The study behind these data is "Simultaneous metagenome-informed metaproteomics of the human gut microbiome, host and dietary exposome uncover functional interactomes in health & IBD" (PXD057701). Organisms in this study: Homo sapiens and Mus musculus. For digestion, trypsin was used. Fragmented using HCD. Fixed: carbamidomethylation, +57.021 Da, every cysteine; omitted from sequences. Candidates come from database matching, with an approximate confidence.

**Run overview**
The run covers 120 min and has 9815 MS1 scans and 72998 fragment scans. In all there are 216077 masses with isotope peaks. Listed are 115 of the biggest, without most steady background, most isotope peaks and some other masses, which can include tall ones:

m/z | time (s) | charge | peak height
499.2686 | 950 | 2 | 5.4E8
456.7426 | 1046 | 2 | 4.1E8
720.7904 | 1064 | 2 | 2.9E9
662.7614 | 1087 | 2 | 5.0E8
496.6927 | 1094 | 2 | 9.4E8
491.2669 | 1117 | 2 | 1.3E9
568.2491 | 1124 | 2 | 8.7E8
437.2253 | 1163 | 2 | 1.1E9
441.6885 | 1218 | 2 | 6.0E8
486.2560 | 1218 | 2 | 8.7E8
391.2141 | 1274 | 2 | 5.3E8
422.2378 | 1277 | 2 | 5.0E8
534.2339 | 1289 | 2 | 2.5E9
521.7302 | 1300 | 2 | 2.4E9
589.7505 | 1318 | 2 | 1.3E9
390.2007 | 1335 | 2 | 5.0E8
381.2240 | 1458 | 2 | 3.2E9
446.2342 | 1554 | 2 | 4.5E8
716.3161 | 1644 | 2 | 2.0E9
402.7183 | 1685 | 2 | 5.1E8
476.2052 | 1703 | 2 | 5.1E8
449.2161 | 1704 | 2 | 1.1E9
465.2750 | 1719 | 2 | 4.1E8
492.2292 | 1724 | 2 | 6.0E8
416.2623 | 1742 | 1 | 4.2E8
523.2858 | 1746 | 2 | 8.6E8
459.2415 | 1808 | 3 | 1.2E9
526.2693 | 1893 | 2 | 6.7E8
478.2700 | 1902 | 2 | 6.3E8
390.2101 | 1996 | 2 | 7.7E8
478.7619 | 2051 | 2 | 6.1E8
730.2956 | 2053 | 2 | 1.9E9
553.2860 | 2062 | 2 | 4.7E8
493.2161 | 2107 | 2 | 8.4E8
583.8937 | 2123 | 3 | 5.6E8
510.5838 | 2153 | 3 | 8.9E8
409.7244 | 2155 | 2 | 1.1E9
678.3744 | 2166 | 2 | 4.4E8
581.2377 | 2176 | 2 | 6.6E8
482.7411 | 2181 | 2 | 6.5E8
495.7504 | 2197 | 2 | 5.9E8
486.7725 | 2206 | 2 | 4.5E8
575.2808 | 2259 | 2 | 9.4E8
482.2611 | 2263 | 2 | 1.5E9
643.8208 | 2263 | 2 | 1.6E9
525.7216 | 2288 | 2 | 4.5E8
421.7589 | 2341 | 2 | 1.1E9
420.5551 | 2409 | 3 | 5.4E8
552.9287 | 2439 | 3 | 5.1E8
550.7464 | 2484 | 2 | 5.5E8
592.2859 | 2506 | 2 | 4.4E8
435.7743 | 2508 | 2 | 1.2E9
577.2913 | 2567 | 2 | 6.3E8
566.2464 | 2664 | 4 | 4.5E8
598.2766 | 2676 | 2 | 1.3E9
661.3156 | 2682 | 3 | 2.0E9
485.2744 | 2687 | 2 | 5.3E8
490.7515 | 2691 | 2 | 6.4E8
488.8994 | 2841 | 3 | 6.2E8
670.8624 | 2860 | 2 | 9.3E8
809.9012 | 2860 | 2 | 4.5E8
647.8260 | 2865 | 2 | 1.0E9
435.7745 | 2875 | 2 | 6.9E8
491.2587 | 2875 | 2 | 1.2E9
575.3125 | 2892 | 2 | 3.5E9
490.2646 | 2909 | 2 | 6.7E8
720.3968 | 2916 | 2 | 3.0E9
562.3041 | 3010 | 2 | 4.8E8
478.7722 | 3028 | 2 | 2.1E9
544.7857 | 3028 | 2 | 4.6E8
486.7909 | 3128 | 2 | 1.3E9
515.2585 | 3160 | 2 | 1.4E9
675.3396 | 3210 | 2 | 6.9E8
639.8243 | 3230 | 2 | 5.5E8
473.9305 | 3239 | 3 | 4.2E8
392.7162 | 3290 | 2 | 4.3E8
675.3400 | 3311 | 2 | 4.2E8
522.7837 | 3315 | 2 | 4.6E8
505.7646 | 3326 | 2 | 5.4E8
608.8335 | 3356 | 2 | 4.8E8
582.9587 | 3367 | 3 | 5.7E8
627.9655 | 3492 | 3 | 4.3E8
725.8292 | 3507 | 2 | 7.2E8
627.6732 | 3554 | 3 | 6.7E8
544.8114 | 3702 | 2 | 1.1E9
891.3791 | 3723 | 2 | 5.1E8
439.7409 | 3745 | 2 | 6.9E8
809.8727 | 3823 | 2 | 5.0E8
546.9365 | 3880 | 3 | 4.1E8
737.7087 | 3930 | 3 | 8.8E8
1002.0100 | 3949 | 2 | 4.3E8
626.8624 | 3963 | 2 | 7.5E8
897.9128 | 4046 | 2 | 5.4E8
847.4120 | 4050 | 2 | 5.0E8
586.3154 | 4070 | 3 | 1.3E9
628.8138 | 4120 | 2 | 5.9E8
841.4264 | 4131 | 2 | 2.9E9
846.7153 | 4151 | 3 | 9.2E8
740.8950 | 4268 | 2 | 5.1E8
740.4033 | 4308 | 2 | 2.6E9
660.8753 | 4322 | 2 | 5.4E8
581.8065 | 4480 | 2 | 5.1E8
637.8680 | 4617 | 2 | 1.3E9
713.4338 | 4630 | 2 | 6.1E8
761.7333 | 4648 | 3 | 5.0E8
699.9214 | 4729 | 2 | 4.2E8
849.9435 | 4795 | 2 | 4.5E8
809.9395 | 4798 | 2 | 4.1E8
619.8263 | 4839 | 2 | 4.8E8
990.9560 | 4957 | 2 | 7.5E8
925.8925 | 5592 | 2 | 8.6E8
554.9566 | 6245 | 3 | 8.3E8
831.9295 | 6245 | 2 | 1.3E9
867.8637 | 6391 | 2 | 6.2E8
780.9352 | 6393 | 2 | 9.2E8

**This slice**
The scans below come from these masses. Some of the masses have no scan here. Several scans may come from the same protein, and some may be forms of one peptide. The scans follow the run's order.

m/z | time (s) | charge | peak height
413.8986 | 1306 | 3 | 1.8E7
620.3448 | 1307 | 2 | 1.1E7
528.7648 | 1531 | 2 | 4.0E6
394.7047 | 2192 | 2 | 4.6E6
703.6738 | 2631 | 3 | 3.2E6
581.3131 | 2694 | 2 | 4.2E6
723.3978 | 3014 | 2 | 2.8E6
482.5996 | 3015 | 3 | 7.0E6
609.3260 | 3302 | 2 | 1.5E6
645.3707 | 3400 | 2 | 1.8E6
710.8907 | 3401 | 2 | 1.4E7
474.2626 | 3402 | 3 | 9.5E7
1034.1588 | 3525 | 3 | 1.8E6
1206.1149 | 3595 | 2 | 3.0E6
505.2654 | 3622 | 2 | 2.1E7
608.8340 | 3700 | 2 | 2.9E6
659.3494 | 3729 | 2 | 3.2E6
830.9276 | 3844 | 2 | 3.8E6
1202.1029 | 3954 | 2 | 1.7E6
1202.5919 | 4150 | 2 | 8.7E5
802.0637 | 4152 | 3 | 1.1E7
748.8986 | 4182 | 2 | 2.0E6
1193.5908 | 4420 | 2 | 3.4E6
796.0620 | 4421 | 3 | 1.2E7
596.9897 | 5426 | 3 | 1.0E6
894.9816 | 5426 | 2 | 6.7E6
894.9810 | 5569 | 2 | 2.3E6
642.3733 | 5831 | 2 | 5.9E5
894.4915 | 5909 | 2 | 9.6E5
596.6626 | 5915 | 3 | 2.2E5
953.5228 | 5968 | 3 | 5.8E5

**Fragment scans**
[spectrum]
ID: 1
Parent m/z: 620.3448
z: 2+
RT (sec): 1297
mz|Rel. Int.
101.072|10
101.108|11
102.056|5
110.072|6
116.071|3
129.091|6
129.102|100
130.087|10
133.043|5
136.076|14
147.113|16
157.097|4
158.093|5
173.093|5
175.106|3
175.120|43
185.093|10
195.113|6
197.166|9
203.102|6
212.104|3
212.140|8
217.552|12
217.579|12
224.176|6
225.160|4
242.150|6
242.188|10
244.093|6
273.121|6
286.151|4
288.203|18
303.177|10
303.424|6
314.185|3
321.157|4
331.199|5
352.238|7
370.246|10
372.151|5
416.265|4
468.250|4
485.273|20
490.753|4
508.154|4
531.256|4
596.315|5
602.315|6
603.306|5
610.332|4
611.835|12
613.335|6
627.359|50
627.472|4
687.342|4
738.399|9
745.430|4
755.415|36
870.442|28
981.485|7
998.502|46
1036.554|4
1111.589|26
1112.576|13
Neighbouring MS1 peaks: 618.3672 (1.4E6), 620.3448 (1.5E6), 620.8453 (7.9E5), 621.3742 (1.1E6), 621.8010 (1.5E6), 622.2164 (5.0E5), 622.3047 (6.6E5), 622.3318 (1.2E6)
Candidate sequences:
- KLQDQPNIQR	99%
From: Pregnancy zone protein (Pzp, Q61838, Mus musculus)
Labelled peaks:
- 101.072: immonium Q
- 101.108: a1
- 158.093: y1-NH3
- 175.120: y1
- 212.104: internal-PN
- 224.176: b2-H2O
- 225.160: b2-NH3
- 242.150: internal-LQ
- 242.188: b2
- 244.093: internal-QD
- 286.151: y2-NH3
- 303.177: y2
- 314.185: y5++
- 352.238: b3-H2O
- 370.246: b3
- 372.151: internal-QDQ
- 416.265: y3
- 468.250: b4-NH3
- 485.273: b4
- 490.753: y8-H2O++
- 596.315: b5-NH3
- 610.332: y5-NH3
- 611.835: precursor-NH3++
- 613.335: b5
- 627.359: y5
- 738.399: y6-NH3
- 755.415: y6
- 870.442: y7
- 981.485: y8-NH3
- 998.502: y8
- 1111.589: y9

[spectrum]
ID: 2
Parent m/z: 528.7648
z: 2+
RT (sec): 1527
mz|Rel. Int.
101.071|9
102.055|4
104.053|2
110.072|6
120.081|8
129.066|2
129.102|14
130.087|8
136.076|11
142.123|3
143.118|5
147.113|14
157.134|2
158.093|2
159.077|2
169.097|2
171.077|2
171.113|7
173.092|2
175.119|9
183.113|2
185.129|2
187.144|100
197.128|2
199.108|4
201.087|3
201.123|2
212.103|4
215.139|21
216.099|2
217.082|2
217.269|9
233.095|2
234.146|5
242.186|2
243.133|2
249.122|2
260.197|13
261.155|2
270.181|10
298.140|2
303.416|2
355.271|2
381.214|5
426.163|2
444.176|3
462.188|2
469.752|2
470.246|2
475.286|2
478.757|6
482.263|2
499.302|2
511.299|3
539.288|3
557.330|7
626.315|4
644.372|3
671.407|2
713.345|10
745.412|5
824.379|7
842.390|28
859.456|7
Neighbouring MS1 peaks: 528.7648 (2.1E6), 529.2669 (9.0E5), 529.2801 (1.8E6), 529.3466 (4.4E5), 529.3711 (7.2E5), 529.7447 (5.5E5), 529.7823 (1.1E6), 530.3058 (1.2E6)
Candidate sequences:
- TIESSGTFSK	99%
From: Pregnancy zone protein (Pzp, Q61838, Mus musculus)
Labelled peaks:
- 102.055: immonium E
- 120.081: immonium F
- 129.102: y1-H2O
- 130.087: y1-NH3
- 147.113: y1
- 159.077: internal-GT
- 187.144: a2
- 197.128: b2-H2O
- 215.139: b2
- 217.082: internal-ES
- 234.146: y2
- 243.133: internal-IE
- 249.122: internal-TF
- 381.214: y3
- 482.263: y4
- 539.288: y5
- 626.315: y6
- 713.345: y7
- 824.379: y8-H2O
- 842.390: y8

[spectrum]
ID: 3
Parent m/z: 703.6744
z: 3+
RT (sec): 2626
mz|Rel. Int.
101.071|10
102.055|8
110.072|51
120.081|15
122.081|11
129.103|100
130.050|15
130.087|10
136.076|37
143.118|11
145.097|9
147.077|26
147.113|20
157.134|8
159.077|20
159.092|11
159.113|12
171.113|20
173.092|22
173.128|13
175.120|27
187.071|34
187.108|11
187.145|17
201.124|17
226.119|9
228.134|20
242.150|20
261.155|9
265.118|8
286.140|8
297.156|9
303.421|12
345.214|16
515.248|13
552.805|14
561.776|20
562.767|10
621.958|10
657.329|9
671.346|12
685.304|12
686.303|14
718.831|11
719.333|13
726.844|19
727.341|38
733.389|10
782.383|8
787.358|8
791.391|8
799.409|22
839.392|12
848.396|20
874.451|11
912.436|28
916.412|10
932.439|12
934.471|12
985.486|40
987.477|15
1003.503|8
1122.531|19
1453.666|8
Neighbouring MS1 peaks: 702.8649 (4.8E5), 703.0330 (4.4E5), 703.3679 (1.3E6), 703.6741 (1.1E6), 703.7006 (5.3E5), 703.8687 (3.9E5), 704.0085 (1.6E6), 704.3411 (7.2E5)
Candidate sequences:
- DAVKEEDSLHWQRPGDVQ	99%
From: Pregnancy zone protein (Pzp, Q61838, Mus musculus)
Labelled peaks:
- 101.071: immonium Q
- 102.055: immonium E
- 110.072: immonium H
- 130.050: y1-NH3
- 147.077: y1
- 159.077: a2
- 159.092: immonium W
- 187.071: b2
- 228.134: y2-H2O
- 286.140: b3
- 515.248: y5
- 561.776: y9++
- 562.767: b10++
- 671.346: y6
- 782.383: y7-NH3
- 787.358: b7
- 799.409: y7
- 839.392: y14-H2O++
- 848.396: y14++
- 912.436: y15++
- 932.439: b16++
- 985.486: y8
- 987.477: b9
- 1122.531: y9

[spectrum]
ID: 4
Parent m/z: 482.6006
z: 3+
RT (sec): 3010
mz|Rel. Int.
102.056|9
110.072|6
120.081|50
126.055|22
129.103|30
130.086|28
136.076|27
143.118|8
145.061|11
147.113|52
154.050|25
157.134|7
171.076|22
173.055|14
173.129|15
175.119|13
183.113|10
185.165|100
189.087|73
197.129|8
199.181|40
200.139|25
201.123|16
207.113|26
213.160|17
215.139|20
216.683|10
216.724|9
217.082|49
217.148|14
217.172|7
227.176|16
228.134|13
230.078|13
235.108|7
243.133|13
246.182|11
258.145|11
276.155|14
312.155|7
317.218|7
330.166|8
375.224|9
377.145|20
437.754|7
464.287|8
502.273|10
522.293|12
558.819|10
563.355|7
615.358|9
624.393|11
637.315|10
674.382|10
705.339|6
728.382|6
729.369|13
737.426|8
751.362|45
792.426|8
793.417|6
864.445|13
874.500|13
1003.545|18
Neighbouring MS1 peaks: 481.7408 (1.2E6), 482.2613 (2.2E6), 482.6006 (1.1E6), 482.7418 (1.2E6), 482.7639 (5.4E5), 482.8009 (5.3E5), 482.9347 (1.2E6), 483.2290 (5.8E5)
Candidate sequences:
- SELLESLNKDAVK	99%
From: Pregnancy zone protein (Pzp, Q61838, Mus musculus)
Labelled peaks:
- 102.056: immonium E
- 129.103: y1-H2O
- 130.086: y1-NH3
- 147.113: y1
- 189.087: a2
- 217.082: b2
- 246.182: y2
- 312.155: b3-H2O
- 317.218: y3
- 330.166: b3
- 437.754: y8++
- 502.273: y9++
- 558.819: y10++
- 615.358: y11++
- 674.382: y6
- 874.500: y8
- 1003.545: y9
Probable second peptide in the scan: DGGGDVAFVK (2+), giving b2 173.055, b3 230.078, y4 464.287, y5 563.355, y8 792.426

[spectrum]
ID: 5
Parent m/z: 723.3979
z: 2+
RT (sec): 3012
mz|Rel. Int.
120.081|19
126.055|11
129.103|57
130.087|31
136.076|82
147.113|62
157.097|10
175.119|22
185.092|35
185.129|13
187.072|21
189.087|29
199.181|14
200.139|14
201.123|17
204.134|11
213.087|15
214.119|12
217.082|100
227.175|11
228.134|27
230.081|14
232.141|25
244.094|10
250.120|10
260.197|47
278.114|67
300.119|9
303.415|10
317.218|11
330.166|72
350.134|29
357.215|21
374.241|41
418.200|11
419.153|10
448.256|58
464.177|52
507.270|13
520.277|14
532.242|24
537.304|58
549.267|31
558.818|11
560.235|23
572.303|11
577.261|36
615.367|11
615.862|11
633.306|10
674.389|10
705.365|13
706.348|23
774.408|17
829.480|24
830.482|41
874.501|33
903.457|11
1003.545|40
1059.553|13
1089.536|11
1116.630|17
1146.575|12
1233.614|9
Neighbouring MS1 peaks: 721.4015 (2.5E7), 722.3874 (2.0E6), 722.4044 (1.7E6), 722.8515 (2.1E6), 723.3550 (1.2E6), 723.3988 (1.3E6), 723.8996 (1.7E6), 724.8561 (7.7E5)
Same neutral mass as scan 4, in a different charge state and at about the same time. The peaks in common include that scan's b2, b3, y1, y3, y6, y8, y9 and y10++.
Candidate sequences:
- SELLESLNKDAVK	99%
From: Pregnancy zone protein (Pzp, Q61838, Mus musculus)
Labelled peaks:
- 129.103: y1-H2O
- 130.087: y1-NH3
- 147.113: y1
- 189.087: a2
- 217.082: b2
- 317.218: y3
- 330.166: b3
- 558.818: y10++
- 674.389: y6
- 874.501: y8
- 1003.545: y9
- 1116.630: y10

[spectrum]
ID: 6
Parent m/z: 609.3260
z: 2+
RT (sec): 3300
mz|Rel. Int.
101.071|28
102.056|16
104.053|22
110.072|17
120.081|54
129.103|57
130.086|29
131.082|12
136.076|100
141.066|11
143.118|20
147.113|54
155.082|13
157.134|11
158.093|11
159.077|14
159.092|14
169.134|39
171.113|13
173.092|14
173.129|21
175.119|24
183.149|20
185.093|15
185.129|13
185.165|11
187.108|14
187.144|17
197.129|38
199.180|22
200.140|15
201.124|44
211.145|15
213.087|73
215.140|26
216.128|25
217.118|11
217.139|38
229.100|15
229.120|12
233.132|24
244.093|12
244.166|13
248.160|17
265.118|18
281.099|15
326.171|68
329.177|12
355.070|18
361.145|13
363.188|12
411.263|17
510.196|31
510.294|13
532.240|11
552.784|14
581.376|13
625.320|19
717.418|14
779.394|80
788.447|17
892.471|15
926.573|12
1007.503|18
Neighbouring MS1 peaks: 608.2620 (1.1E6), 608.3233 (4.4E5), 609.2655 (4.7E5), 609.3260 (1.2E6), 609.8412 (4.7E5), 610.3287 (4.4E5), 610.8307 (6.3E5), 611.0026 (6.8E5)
Candidate sequences:
- LPDLPGN[Deamidated]YVTK	98%
From: Pregnancy zone protein (Pzp, Q61838, Mus musculus)
Labelled peaks:
- 129.103: y1-H2O
- 130.086: y1-NH3
- 136.076: immonium Y
- 147.113: y1
- 183.149: a2
- 211.145: b2
- 248.160: y2
- 326.171: b3
- 510.294: y4
- 532.240: internal-PGN[Deamidated]YV
- 552.784: y10++
- 625.320: y5
- 779.394: y7
- 892.471: y8
- 1007.503: y9

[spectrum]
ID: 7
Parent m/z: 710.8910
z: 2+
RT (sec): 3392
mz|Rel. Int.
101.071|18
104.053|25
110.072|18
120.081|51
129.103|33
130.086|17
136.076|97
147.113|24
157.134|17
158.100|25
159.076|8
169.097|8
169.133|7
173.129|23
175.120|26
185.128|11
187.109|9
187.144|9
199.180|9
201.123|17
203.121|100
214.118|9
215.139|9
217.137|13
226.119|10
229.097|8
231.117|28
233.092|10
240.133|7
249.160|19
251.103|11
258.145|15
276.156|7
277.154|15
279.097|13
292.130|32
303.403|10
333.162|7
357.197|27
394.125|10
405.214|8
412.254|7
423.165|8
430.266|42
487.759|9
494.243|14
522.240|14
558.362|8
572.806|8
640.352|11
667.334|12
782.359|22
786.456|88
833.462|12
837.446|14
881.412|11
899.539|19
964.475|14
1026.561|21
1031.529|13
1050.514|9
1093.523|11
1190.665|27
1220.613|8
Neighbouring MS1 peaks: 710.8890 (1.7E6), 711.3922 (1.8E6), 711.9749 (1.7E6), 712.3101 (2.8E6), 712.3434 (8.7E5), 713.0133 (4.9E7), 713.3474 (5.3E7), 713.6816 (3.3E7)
Candidate sequences:
- MVSGFIPMKPSVK	99%
From: Pregnancy zone protein (Pzp, Q61838, Mus musculus)
Labelled peaks:
- 104.053: immonium M
- 120.081: immonium F
- 129.103: y1-H2O
- 130.086: y1-NH3
- 147.113: y1
- 203.121: a2
- 231.117: b2
- 292.130: internal-SGF
- 357.197: internal-PMK
- 405.214: internal-SGFI
- 412.254: y4-H2O
- 430.266: y4
- 494.243: a5
- 522.240: b5
- 558.362: y5
- 640.352: internal-PMKPSV
- 786.456: y7
- 899.539: y8
- 1190.665: y11

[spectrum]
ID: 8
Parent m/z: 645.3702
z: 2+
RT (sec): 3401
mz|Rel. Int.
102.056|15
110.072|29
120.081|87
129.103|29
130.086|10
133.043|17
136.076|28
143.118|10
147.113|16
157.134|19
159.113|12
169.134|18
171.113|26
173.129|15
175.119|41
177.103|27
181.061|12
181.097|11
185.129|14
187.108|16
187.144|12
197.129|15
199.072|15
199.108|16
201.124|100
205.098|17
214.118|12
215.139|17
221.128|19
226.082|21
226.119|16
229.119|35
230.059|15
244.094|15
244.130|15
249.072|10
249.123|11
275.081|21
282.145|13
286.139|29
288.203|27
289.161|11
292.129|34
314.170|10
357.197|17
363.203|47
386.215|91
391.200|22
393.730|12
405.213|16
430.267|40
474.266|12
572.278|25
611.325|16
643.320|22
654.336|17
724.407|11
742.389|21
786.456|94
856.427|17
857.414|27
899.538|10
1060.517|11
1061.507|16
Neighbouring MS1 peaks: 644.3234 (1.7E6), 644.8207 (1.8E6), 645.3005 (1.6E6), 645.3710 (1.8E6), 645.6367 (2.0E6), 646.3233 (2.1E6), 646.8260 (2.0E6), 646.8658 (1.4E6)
Relative to scan 7, the neutral mass is about 131.04 Da lighter. The two peak together, so the shorter may have broken off the longer in the ion source. The peaks in common include scan 7's y1, y4, y7 and y8. Moved by the same mass: scan 7's b5 to 391.200 (b4 here).
Candidate sequences:
- VSGFIPMKPSVK	99%
From: Pregnancy zone protein (Pzp, Q61838, Mus musculus)
Labelled peaks:
- 120.081: immonium F
- 129.103: y1-H2O
- 130.086: y1-NH3
- 147.113: y1
- 159.113: a2
- 187.108: b2
- 226.119: b3-H2O
- 244.130: b3
- 292.129: internal-SGF
- 357.197: internal-PMK
- 363.203: a4
- 391.200: b4
- 393.730: y7++
- 405.213: internal-SGFI
- 430.267: y4
- 786.456: y7
- 899.538: y8

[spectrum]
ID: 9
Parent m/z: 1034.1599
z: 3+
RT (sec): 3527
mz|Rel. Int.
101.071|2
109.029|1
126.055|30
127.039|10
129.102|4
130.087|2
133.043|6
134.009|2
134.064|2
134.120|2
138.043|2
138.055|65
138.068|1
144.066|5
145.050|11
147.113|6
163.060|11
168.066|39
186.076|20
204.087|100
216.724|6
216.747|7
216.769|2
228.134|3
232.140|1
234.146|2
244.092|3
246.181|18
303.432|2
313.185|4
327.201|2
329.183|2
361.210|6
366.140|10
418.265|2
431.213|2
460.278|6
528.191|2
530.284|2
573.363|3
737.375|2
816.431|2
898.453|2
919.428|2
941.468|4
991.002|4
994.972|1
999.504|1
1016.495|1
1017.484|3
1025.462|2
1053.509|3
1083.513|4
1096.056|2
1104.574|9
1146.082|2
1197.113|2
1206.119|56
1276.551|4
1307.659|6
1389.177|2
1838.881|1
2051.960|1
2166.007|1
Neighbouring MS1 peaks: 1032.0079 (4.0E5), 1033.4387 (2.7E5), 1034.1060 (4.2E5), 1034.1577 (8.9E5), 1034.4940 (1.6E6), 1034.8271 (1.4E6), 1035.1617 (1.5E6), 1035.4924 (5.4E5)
Candidate sequences:
- IN[Glycan:HexNAc2Hex3]VSYTGERPSSNMVIVDVK	90%
From: Pregnancy zone protein (Pzp, Q61838, Mus musculus)
Labelled peaks:
- 129.102: y1-H2O
- 130.087: y1-NH3
- 138.055: oxonium HexNAc fragment
- 144.066: oxonium HexNAc fragment
- 147.113: y1
- 168.066: oxonium HexNAc-2H2O
- 186.076: oxonium HexNAc-H2O
- 204.087: oxonium HexNAc
- 228.134: b2
- 246.181: y2
- 327.201: b3
- 361.210: y3
- 366.140: oxonium HexHexNAc
- 460.278: y4
- 528.191: oxonium Hex2HexNAc
- 573.363: y5
- 816.431: y15++
- 941.468: y17++
- 991.002: y18++
- 1104.574: Y0++
- 1206.119: Y1++
- 1307.659: Y2++

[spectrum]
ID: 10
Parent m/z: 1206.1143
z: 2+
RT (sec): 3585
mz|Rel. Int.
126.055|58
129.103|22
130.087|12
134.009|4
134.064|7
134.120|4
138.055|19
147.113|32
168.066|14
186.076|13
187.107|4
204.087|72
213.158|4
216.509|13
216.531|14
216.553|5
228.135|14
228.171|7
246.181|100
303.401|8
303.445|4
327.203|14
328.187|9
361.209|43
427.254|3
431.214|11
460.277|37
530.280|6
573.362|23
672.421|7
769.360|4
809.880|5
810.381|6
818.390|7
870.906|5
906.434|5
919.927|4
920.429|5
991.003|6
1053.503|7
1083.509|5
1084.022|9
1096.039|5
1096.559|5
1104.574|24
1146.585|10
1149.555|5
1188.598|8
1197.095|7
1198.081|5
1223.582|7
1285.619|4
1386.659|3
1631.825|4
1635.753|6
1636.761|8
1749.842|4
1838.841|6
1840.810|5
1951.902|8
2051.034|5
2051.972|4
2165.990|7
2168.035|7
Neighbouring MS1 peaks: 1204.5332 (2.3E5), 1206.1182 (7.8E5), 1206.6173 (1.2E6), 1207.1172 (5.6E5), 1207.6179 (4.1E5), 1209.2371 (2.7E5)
Candidate sequences:
- IN[HexNAc]VSYTGERPSSNMVIVDVK	85%
- INVS[HexNAc]YTGERPSSNMVIVDVK	5%
These differ only in where the modification sits.
From: Pregnancy zone protein (Pzp, Q61838, Mus musculus)
Labelled peaks under the best match:
- 129.103: y1-H2O
- 130.087: y1-NH3
- 147.113: y1
- 187.107: internal-VS
- 213.158: internal-VI
- 228.171: y2-H2O
- 246.181: y2
- 328.187: internal-IVD
- 361.209: y3
- 427.254: internal-VIVD
- 431.214: b2
- 460.277: y4
- 530.280: b3
- 573.362: y5
- 672.421: y6
- 919.927: b15++
- 920.429: b7-H2O
- 991.003: y18++
- 1083.509: b18++
- 1149.555: y19++
- 1197.095: precursor-H2O++
- 1223.582: b9
- 1631.825: y15
- 1838.841: b15
- 2051.034: b17

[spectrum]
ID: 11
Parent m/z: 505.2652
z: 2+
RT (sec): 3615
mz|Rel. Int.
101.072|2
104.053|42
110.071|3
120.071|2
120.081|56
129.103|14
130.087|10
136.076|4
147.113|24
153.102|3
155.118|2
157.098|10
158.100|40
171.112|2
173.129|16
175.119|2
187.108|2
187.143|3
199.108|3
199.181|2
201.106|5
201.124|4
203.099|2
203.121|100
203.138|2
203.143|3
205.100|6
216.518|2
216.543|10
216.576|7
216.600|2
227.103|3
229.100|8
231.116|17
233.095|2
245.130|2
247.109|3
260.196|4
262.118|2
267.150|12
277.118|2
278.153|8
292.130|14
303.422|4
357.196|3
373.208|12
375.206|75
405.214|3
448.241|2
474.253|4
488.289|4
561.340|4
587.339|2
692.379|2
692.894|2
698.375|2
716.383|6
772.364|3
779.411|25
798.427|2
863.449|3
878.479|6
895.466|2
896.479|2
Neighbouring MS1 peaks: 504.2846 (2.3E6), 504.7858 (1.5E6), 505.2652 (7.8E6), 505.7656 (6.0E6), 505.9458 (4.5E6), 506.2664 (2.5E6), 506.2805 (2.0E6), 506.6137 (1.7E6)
Relative to scan 7, this peptide measures about 411.25 Da lighter. The peaks in common include scan 7's b2 and y1. Shifted by that mass: that scan's y7 to 375.206 (y3 here), y8 to 488.289 (y4 here), y11 to 779.411 (y7 here).
Candidate sequences:
- MVSGFIPMK	99%
From: Pregnancy zone protein (Pzp, Q61838, Mus musculus)
Labelled peaks:
- 104.053: immonium M
- 120.081: immonium F
- 129.103: y1-H2O
- 130.087: y1-NH3
- 147.113: y1
- 187.108: internal-VS
- 201.106: internal-PM-CO
- 203.121: a2
- 229.100: internal-PM
- 231.116: b2
- 278.153: y2
- 292.130: internal-SGF
- 357.196: y3-H2O
- 375.206: y3
- 405.214: internal-SGFI
- 488.289: y4
- 692.379: y6
- 779.411: y7
- 878.479: y8

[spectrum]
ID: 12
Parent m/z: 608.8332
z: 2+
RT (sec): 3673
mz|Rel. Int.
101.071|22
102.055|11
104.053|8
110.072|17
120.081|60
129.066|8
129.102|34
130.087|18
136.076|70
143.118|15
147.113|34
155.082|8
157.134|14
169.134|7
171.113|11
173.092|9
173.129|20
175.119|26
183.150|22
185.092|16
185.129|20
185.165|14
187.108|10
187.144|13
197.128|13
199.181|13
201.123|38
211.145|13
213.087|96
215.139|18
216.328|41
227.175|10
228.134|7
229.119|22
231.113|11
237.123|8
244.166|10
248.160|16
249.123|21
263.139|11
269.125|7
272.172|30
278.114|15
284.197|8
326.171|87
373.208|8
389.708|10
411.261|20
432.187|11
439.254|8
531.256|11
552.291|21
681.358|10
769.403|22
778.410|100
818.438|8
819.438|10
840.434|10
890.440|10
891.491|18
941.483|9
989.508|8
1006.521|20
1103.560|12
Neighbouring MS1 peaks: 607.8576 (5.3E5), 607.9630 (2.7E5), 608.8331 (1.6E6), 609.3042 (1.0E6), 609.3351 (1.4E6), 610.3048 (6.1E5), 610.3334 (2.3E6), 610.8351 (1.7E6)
Relative to scan 6, this peptide measures about 0.99 Da lighter. Shared peaks include scan 6's b2, b3, y1 and y2. Moved by the same mass, divided by the ion's charge: that scan's y7 to 778.410, y8 to 891.491, y9 to 1006.521, y10++ to 552.291.
Candidate sequences:
- LPDLPGNYVTK	99%
From: Pregnancy zone protein (Pzp, Q61838, Mus musculus)
Labelled peaks:
- 129.102: y1-H2O
- 130.087: y1-NH3
- 136.076: immonium Y
- 147.113: y1
- 183.150: a2
- 211.145: b2
- 248.160: y2
- 269.125: internal-PGN
- 326.171: b3
- 389.708: y7++
- 411.261: a4
- 432.187: internal-PGNY
- 439.254: b4
- 531.256: internal-PGNYV
- 552.291: y10++
- 681.358: y6
- 778.410: y7
- 891.491: y8
- 1006.521: y9

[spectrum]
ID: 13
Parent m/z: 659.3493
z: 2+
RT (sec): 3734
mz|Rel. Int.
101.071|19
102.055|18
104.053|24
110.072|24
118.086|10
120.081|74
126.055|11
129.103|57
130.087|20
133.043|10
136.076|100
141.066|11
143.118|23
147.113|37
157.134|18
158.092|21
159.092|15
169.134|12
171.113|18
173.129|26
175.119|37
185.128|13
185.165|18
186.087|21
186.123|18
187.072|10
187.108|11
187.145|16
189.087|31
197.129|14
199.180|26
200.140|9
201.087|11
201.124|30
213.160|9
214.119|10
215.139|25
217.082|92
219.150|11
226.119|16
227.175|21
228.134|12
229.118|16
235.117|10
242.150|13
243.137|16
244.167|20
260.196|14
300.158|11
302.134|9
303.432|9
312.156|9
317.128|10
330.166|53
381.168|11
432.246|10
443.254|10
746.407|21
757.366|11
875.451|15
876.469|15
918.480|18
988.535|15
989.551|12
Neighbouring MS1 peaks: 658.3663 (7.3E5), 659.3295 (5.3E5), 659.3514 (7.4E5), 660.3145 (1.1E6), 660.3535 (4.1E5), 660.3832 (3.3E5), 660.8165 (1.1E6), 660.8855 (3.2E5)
Relative to scan 4, the neutral mass is about 128.10 Da lighter. The peaks in common include scan 4's b2 and b3. Moved by the same mass: that scan's y2 to 118.086 (y1 here), y8 to 746.407 (y7 here), y9 to 875.451 (y8 here).
Candidate sequences:
- SELLESLNKDAV	99%
From: Pregnancy zone protein (Pzp, Q61838, Mus musculus)
Labelled peaks:
- 102.055: immonium E
- 118.086: y1
- 171.113: y2-H2O
- 189.087: a2
- 217.082: b2
- 312.156: b3-H2O
- 330.166: b3
- 432.246: y4
- 443.254: b4
- 746.407: y7
- 875.451: y8
- 988.535: y9

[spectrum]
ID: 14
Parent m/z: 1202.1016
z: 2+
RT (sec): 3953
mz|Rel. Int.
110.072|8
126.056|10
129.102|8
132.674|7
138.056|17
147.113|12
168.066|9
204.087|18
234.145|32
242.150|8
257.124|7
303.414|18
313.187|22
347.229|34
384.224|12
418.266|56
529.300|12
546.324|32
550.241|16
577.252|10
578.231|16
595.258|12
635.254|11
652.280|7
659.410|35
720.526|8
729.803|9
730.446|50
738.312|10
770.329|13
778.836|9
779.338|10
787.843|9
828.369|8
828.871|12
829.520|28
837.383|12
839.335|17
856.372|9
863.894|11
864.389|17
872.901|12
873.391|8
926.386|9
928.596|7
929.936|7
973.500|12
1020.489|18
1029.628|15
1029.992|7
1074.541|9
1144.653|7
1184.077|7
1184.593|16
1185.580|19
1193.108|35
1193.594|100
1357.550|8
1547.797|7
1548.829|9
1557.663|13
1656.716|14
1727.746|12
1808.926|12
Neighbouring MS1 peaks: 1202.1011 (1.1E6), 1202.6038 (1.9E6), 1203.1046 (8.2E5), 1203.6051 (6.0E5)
Candidate sequences:
- QQNSHGGFSSTQDTVVALQALSK	99%
From: Pregnancy zone protein (Pzp, Q61838, Mus musculus)
Labelled peaks:
- 110.072: immonium H
- 129.102: y1-H2O
- 147.113: y1
- 234.145: y2
- 242.150: internal-LQ
- 257.124: b2
- 313.187: internal-ALQ
- 347.229: y3
- 384.224: internal-ALQA
- 418.266: y4
- 529.300: y5-NH3
- 546.324: y5
- 577.252: b5-H2O
- 578.231: b5-NH3
- 595.258: b5
- 635.254: b6-NH3
- 652.280: b6
- 659.410: y6
- 729.803: b14-NH3++
- 730.446: y7
- 738.312: b14++
- 778.836: b15-H2O++
- 779.338: b15-NH3++
- 787.843: b15++
- 828.369: b16-H2O++
- 828.871: b16-NH3++
- 829.520: y8
- 837.383: b16++
- 839.335: b8-NH3
- 856.372: b8
- 863.894: b17-H2O++
- 864.389: b17-NH3++
- 872.901: b17++
- 926.386: b9-NH3
- 973.500: y19++
- 1020.489: b20-NH3++
- 1029.628: y10
- 1144.653: y11
- 1193.108: precursor-H2O++
- 1193.594: precursor-NH3++
- 1357.550: b13-NH3
- 1557.663: b15-NH3
- 1656.716: b16-NH3
- 1727.746: b17-NH3
- 1808.926: y18

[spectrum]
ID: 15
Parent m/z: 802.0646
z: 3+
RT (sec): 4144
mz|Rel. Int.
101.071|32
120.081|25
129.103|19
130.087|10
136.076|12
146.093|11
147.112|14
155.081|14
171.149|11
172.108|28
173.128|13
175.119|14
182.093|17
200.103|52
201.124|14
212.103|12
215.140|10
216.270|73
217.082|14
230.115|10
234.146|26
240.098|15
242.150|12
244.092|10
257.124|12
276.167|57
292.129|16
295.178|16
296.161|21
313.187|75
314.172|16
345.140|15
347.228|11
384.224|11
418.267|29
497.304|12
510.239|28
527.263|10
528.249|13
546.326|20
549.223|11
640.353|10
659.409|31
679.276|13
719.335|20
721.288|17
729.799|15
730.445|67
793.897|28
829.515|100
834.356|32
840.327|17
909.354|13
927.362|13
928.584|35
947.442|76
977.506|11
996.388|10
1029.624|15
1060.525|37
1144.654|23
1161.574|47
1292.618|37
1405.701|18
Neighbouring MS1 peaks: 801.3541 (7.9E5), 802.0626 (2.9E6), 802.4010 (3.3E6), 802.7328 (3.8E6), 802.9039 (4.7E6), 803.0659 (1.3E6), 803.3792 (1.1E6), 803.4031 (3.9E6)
Relative to scan 14, this peptide measures about 0.98 Da heavier. Recurring here: scan 14's y3, y4, y5, y6, y7, y8, y10 and y11.
Candidate sequences:
- QQN[Deamidated]SHGGFSSTQDTVVALQALSK	90%
From: Pregnancy zone protein (Pzp, Q61838, Mus musculus)
Labelled peaks:
- 101.071: a1
- 120.081: immonium F
- 129.103: y1-H2O
- 130.087: y1-NH3
- 147.112: y1
- 201.124: y4-NH3++
- 234.146: y2
- 240.098: b2-NH3
- 257.124: b2
- 292.129: internal-GFS
- 313.187: internal-ALQ
- 345.140: internal-TQD
- 347.228: y3
- 384.224: internal-ALQA
- 418.267: y4
- 546.326: y5
- 659.409: y6
- 679.276: b13-H2O++
- 729.799: b14-H2O++
- 730.445: y7
- 829.515: y8
- 840.327: b8-NH3
- 927.362: b9-NH3
- 928.584: y9
- 1029.624: y10
- 1144.654: y11

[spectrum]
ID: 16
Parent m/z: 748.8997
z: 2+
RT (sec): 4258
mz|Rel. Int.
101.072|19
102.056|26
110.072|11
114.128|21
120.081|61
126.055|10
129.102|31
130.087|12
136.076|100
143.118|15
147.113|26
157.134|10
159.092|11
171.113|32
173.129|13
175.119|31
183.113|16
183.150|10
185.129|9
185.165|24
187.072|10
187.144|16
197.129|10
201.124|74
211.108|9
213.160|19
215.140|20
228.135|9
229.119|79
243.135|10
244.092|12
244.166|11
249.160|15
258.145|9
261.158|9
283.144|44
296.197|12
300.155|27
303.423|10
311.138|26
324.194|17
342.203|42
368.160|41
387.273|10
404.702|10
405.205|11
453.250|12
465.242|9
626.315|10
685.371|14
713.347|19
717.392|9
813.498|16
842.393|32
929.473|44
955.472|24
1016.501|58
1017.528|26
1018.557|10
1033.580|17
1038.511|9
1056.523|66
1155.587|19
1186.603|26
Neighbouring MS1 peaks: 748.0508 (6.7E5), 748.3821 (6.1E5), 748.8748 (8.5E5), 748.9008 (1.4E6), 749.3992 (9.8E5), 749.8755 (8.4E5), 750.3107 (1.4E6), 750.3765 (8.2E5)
Relative to scan 2, the neutral mass is about 440.27 Da heavier. The peaks in common include that scan's y1, y6, y7 and y8.
Candidate sequences:
- EVLVTIESSGTFSK	99%
From: Pregnancy zone protein (Pzp, Q61838, Mus musculus)
Labelled peaks:
- 102.056: a1
- 120.081: immonium F
- 129.102: y1-H2O
- 130.087: y1-NH3
- 147.113: y1
- 201.124: a2
- 211.108: b2-H2O
- 229.119: b2
- 324.194: b3-H2O
- 342.203: b3
- 626.315: y6
- 713.347: y7
- 842.393: y8
- 955.472: y9
- 1038.511: y10-H2O
- 1056.523: y10
- 1155.587: y11

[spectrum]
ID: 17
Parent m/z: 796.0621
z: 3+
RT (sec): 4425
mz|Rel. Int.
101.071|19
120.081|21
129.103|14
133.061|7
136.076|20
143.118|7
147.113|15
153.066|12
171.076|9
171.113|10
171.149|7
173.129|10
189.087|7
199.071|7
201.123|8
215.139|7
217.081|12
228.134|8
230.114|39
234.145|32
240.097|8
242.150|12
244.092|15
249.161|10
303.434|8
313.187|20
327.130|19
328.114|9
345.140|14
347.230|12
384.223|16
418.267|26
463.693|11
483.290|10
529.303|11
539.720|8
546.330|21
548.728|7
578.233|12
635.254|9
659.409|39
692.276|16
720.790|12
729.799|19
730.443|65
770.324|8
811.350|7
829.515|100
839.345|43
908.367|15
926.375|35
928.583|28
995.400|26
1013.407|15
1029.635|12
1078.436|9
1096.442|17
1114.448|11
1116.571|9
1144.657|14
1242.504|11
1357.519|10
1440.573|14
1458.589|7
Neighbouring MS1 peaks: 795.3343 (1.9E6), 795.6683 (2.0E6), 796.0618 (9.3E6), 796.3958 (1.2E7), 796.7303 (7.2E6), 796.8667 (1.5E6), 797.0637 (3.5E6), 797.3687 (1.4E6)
Against scan 14, the neutral mass is about 17.02 Da lighter. Shared peaks include scan 14's y3, y4, y5, y6, y7, y8, y10 and y11. Moved by the same mass, divided by the ion's charge: scan 14's b2 to 240.097, b5 to 578.233, b6 to 635.254, b8 to 839.345, b14++ to 729.799.
Candidate sequences:
- [Gln->pyro-Glu]-QQNSHGGFSSTQDTVVALQALSK	99%
From: Pregnancy zone protein (Pzp, Q61838, Mus musculus)
Labelled peaks:
- 101.071: immonium Q
- 120.081: immonium F
- 129.103: y1-H2O
- 143.118: internal-VA-CO
- 147.113: y1
- 171.076: internal-ST-H2O
- 171.113: internal-VA
- 189.087: internal-ST
- 199.071: internal-DT-H2O
- 201.123: y4-NH3++
- 217.081: internal-DT
- 230.114: internal-TQ
- 234.145: y2
- 240.097: b2
- 242.150: internal-LQ
- 244.092: internal-QD
- 313.187: internal-ALQ
- 327.130: internal-TQD-H2O
- 345.140: internal-TQD
- 347.230: y3
- 384.223: internal-ALQA
- 418.267: y4
- 463.693: b9++
- 529.303: y5-NH3
- 546.330: y5
- 548.728: b11-H2O++
- 578.233: b5
- 635.254: b6
- 659.409: y6
- 692.276: b7
- 720.790: b14-H2O++
- 729.799: b14++
- 730.443: y7
- 770.324: b15-H2O++
- 811.350: a8
- 829.515: y8
- 839.345: b8
- 908.367: b9-H2O
- 926.375: b9
- 928.583: y9
- 995.400: b10-H2O
- 1013.407: b10
- 1029.635: y10
- 1096.442: b11-H2O
- 1114.448: b11
- 1144.657: y11
- 1242.504: b12
- 1440.573: b14-H2O
- 1458.589: b14

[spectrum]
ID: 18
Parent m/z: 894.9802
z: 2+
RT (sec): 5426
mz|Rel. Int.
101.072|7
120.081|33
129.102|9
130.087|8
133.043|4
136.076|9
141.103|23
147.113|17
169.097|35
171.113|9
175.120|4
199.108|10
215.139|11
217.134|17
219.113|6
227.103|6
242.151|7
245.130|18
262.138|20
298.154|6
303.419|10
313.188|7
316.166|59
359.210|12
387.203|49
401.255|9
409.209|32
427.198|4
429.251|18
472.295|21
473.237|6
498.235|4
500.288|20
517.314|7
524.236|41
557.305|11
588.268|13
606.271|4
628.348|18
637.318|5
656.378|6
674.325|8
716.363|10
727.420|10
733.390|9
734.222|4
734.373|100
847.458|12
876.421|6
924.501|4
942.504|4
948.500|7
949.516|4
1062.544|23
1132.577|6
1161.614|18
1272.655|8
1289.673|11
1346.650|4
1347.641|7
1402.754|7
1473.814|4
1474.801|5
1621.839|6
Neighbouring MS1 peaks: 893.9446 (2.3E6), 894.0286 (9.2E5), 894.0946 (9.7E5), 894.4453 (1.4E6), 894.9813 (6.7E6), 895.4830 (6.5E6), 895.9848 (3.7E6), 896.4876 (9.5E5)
Candidate sequences:
- APFALQVNTLPLN[Deamidated]FDK	99%
From: Pregnancy zone protein (Pzp, Q61838, Mus musculus)
Labelled peaks:
- 101.072: immonium Q
- 120.081: immonium F
- 129.102: y1-H2O
- 130.087: y1-NH3
- 141.103: a2
- 147.113: y1
- 169.097: b2
- 215.139: internal-TL
- 217.134: internal-PF-CO
- 219.113: internal-FA
- 242.151: internal-LQ
- 245.130: internal-PF
- 262.138: y2
- 298.154: b3-H2O
- 313.188: internal-ALQ
- 316.166: b3
- 359.210: a4
- 387.203: b4
- 409.209: y3
- 429.251: internal-PFAL
- 472.295: a5
- 473.237: internal-PLN[Deamidated]F
- 500.288: b5
- 524.236: y4
- 557.305: internal-PFALQ
- 588.268: internal-PLN[Deamidated]FD
- 628.348: b6
- 637.318: y5
- 656.378: internal-PFALQV
- 716.363: y6-H2O
- 727.420: b7
- 734.373: y6
- 847.458: y7
- 924.501: b9-H2O
- 942.504: b9
- 948.500: y8
- 1062.544: y9
- 1161.614: y10
- 1272.655: y11-NH3
- 1289.673: y11
- 1402.754: y12

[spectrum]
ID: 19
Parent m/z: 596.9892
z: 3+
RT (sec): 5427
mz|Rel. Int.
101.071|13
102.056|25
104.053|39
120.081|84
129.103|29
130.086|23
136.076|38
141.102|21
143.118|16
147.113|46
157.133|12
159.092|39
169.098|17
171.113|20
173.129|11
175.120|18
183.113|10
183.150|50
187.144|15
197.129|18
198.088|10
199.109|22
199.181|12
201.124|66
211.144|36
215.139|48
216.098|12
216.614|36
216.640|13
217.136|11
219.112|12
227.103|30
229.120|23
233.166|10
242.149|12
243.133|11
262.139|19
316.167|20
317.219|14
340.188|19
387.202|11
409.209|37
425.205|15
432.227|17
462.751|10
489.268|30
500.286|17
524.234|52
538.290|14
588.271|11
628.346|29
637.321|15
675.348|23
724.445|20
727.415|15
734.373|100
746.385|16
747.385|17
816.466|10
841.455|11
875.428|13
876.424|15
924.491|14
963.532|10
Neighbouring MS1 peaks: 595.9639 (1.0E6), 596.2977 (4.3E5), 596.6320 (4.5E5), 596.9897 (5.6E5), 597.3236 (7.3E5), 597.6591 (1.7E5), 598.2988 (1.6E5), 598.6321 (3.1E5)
The same neutral mass as scan 18, in a different charge state and at about the same time. Shared peaks include that scan's b6, b7, y1, y2, y3, y4, y5 and y6.
Candidate sequences:
- APFALQVNTLPLN[Deamidated]FDK	99%
From: Pregnancy zone protein (Pzp, Q61838, Mus musculus)
Labelled peaks:
- 101.071: immonium Q
- 120.081: immonium F
- 129.103: y1-H2O
- 130.086: y1-NH3
- 141.102: a2
- 147.113: y1
- 169.098: b2
- 262.139: y2
- 316.167: b3
- 387.202: b4
- 409.209: y3
- 500.286: b5
- 524.234: y4
- 588.271: internal-PLN[Deamidated]FD
- 628.346: b6
- 637.321: y5
- 727.415: b7
- 734.373: y6
- 841.455: b8
- 924.491: b9-H2O

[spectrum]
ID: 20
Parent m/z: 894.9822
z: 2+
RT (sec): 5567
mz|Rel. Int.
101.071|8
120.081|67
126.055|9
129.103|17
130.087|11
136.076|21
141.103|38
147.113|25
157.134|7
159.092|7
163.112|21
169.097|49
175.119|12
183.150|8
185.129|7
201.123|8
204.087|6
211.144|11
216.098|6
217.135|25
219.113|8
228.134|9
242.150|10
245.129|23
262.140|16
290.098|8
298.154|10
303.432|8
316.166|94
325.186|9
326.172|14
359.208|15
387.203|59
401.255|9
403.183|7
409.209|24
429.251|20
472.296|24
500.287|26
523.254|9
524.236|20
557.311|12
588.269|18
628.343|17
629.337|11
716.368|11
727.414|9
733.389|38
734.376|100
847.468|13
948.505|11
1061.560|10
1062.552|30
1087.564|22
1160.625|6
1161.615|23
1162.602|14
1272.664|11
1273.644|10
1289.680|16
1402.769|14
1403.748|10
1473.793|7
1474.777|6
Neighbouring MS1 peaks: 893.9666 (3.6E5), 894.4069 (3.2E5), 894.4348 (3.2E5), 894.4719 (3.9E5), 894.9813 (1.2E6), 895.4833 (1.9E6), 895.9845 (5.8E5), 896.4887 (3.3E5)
The same precursor as scan 18, but 2 min later. The peaks in common include scan 18's y3, y4, y6, y8, y9, y10, y11 and y12.
Candidate sequences:
- APFALQVNTLPLN[Deamidated]FDK	95%
From: Pregnancy zone protein (Pzp, Q61838, Mus musculus)
Labelled peaks:
- 101.071: immonium Q
- 120.081: immonium F
- 129.103: y1-H2O
- 130.087: y1-NH3
- 141.103: a2
- 147.113: y1
- 157.134: internal-AL-CO
- 169.097: b2
- 183.150: internal-LP-CO
- 185.129: internal-AL
- 211.144: internal-LP
- 216.098: internal-NT
- 217.135: internal-PF-CO
- 219.113: internal-FA
- 228.134: internal-QV
- 242.150: internal-LQ
- 245.129: internal-PF
- 262.140: y2
- 298.154: b3-H2O
- 316.166: b3
- 326.172: internal-PLN[Deamidated]
- 359.208: a4
- 387.203: b4
- 409.209: y3
- 429.251: internal-PFAL
- 472.296: a5
- 500.287: b5
- 524.236: y4
- 557.311: internal-PFALQ
- 588.269: internal-PLN[Deamidated]FD
- 628.343: b6
- 716.368: y6-H2O
- 727.414: b7
- 734.376: y6
- 948.505: y8
- 1062.552: y9
- 1161.615: y10
- 1289.680: y11
- 1402.769: y12
- 1473.793: y13

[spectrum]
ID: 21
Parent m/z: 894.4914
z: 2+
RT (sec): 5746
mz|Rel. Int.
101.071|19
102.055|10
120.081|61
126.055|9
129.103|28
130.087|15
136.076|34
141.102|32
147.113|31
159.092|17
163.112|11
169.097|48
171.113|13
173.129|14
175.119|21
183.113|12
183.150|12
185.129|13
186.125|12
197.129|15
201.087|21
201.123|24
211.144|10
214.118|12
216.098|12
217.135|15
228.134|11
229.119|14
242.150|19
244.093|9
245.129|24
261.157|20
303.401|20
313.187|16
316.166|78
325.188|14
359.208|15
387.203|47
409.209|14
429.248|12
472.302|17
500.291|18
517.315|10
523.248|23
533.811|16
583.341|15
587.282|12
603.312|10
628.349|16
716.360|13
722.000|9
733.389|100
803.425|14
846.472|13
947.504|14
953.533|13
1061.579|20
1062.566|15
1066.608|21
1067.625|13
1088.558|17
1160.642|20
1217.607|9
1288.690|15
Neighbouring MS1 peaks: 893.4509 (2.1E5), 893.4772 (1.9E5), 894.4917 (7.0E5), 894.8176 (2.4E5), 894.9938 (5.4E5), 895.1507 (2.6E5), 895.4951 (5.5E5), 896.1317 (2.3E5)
Relative to scan 19, the neutral mass is about 0.98 Da lighter. Recurring here: scan 19's b2, b3, b4, b5, b6, y1 and y3. Shifted by that mass: that scan's y4 to 523.248, y6 to 733.389.
Candidate sequences:
- APFALQVNTLPLNFDK	99%
From: Pregnancy zone protein (Pzp, Q61838, Mus musculus)
Labelled peaks:
- 101.071: immonium Q
- 120.081: immonium F
- 129.103: y1-H2O
- 130.087: y1-NH3
- 141.102: a2
- 147.113: y1
- 169.097: b2
- 183.150: internal-LP-CO
- 185.129: internal-AL
- 186.125: internal-VN-CO
- 211.144: internal-LP
- 214.118: internal-VN
- 216.098: internal-NT
- 217.135: internal-PF-CO
- 228.134: internal-QV
- 242.150: internal-LQ
- 245.129: internal-PF
- 313.187: internal-ALQ
- 316.166: b3
- 325.188: internal-PLN
- 359.208: a4
- 387.203: b4
- 409.209: y3
- 429.248: internal-PFAL
- 500.291: b5
- 523.248: y4
- 587.282: internal-PLNFD
- 628.349: b6
- 716.360: y6-NH3
- 733.389: y6
- 846.472: y7
- 1160.642: y10
- 1288.690: y11

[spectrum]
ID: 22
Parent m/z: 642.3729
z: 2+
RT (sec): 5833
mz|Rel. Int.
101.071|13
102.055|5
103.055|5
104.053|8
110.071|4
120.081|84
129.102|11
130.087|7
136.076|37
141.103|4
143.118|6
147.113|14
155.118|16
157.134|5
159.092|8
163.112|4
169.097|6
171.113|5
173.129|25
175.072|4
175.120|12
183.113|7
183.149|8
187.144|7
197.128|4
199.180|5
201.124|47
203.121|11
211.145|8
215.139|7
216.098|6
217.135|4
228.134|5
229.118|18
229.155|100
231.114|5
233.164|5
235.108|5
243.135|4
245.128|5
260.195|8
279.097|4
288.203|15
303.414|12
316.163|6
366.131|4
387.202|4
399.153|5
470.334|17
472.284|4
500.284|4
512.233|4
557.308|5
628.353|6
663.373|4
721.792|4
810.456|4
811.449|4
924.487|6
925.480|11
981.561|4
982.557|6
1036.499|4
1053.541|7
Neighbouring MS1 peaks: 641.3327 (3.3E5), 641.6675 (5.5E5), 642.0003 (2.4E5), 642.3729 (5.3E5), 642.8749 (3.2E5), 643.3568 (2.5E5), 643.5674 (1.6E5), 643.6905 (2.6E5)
Against scan 21, this peptide measures about 504.24 Da lighter. The peaks in common include scan 21's b2, b3, b4, b5 and b6. Moved by the same mass: scan 21's y6 to 229.155 (y2 here).
Candidate sequences:
- APFALQVNTLPL	99%
From: Pregnancy zone protein (Pzp, Q61838, Mus musculus)
Labelled peaks:
- 101.071: immonium Q
- 120.081: immonium F
- 141.103: a2
- 169.097: b2
- 211.145: y2-H2O
- 229.155: y2
- 316.163: b3
- 387.202: b4
- 500.284: b5
- 557.308: internal-PFALQ
- 628.353: b6
- 924.487: b9-H2O
- 925.480: b9-NH3

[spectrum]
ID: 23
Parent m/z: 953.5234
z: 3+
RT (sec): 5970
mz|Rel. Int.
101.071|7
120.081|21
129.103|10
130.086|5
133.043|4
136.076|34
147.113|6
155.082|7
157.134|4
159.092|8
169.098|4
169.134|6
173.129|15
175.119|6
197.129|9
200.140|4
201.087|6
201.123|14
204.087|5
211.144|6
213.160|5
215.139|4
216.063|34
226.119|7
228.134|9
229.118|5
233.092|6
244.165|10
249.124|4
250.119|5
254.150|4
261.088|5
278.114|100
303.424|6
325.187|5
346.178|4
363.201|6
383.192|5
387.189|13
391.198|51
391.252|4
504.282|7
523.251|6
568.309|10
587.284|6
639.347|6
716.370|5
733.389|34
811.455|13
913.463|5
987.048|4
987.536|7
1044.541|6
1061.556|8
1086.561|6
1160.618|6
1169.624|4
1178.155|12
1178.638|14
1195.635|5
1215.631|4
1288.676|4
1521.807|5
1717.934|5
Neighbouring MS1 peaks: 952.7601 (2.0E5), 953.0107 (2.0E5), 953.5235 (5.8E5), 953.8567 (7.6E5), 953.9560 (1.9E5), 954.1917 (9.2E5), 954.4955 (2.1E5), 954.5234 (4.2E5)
Compared with scan 21, the neutral mass is about 1070.58 Da heavier. Recurring here: that scan's y1, y4 and y6.
Candidate sequences:
- YNILPVADGKAPFALQVNTLPLNFDK	90%
From: Pregnancy zone protein (Pzp, Q61838, Mus musculus)
Labelled peaks:
- 101.071: immonium Q
- 120.081: immonium F
- 129.103: y1-H2O
- 130.086: y1-NH3
- 136.076: immonium Y
- 147.113: y1
- 169.098: internal-AP
- 169.134: internal-PV-CO
- 197.129: internal-PV
- 200.140: internal-KA
- 211.144: internal-LP
- 215.139: internal-TL
- 228.134: internal-NI
- 250.119: a2
- 261.088: b2-NH3
- 278.114: b2
- 325.187: internal-PLN
- 363.201: a3
- 383.192: internal-PVAD
- 391.198: b3
- 504.282: b4
- 523.251: y4
- 568.309: internal-PVADGK
- 587.284: internal-PLNFD
- 733.389: y6
- 987.048: y18++
- 1061.556: y9
- 1169.624: y22-NH3++

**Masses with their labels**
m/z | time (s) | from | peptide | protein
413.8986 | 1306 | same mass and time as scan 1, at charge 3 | KLQDQPNIQR | Pzp
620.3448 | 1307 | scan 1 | KLQDQPNIQR | Pzp
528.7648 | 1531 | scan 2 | TIESSGTFSK | Pzp
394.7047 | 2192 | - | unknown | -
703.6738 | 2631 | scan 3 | DAVKEEDSLHWQRPGDVQ | Pzp
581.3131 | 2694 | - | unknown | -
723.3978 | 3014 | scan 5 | SELLESLNKDAVK | Pzp
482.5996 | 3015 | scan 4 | SELLESLNKDAVK | Pzp
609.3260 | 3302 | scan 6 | LPDLPGN[Deamidated]YVTK | Pzp
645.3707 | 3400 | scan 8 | VSGFIPMKPSVK | Pzp
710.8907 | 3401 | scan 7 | MVSGFIPMKPSVK | Pzp
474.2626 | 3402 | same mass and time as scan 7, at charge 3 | MVSGFIPMKPSVK | Pzp
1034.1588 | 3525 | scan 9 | IN[Glycan:HexNAc2Hex3]VSYTGERPSSNMVIVDVK | Pzp
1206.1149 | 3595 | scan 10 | IN[HexNAc]VSYTGERPSSNMVIVDVK (site uncertain) | Pzp
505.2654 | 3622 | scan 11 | MVSGFIPMK | Pzp
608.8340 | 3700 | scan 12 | LPDLPGNYVTK | Pzp
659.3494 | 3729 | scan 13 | SELLESLNKDAV | Pzp
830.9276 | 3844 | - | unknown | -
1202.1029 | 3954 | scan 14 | QQNSHGGFSSTQDTVVALQALSK | Pzp
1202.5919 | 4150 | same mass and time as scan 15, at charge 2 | QQN[Deamidated]SHGGFSSTQDTVVALQALSK | Pzp
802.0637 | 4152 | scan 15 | QQN[Deamidated]SHGGFSSTQDTVVALQALSK | Pzp
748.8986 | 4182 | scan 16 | EVLVTIESSGTFSK | Pzp
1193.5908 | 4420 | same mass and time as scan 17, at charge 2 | [Gln->pyro-Glu]-QQNSHGGFSSTQDTVVALQALSK | Pzp
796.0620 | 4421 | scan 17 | [Gln->pyro-Glu]-QQNSHGGFSSTQDTVVALQALSK | Pzp
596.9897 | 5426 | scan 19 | APFALQVNTLPLN[Deamidated]FDK | Pzp
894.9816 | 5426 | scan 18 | APFALQVNTLPLN[Deamidated]FDK | Pzp
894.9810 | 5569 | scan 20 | APFALQVNTLPLN[Deamidated]FDK | Pzp
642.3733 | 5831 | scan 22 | APFALQVNTLPL | Pzp
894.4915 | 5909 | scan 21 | APFALQVNTLPLNFDK | Pzp
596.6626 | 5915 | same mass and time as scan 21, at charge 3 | APFALQVNTLPLNFDK | Pzp
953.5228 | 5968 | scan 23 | YNILPVADGKAPFALQVNTLPLNFDK | Pzp

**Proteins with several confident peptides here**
- Scans 1, 2, 3, 4, 5, 6, 7, 8, 9, 10, 11, 12, 13, 14, 15, 16, 17, 18, 19, 20, 21, 22 and 23: 15 peptides of Pregnancy zone protein (Pzp, Q61838, Mus musculus). These scans cover residues 1176-1202, 1259-1281, 1293-1306, 1323-1333, 1348-1373 and 1384-1426 of its 1495 residues.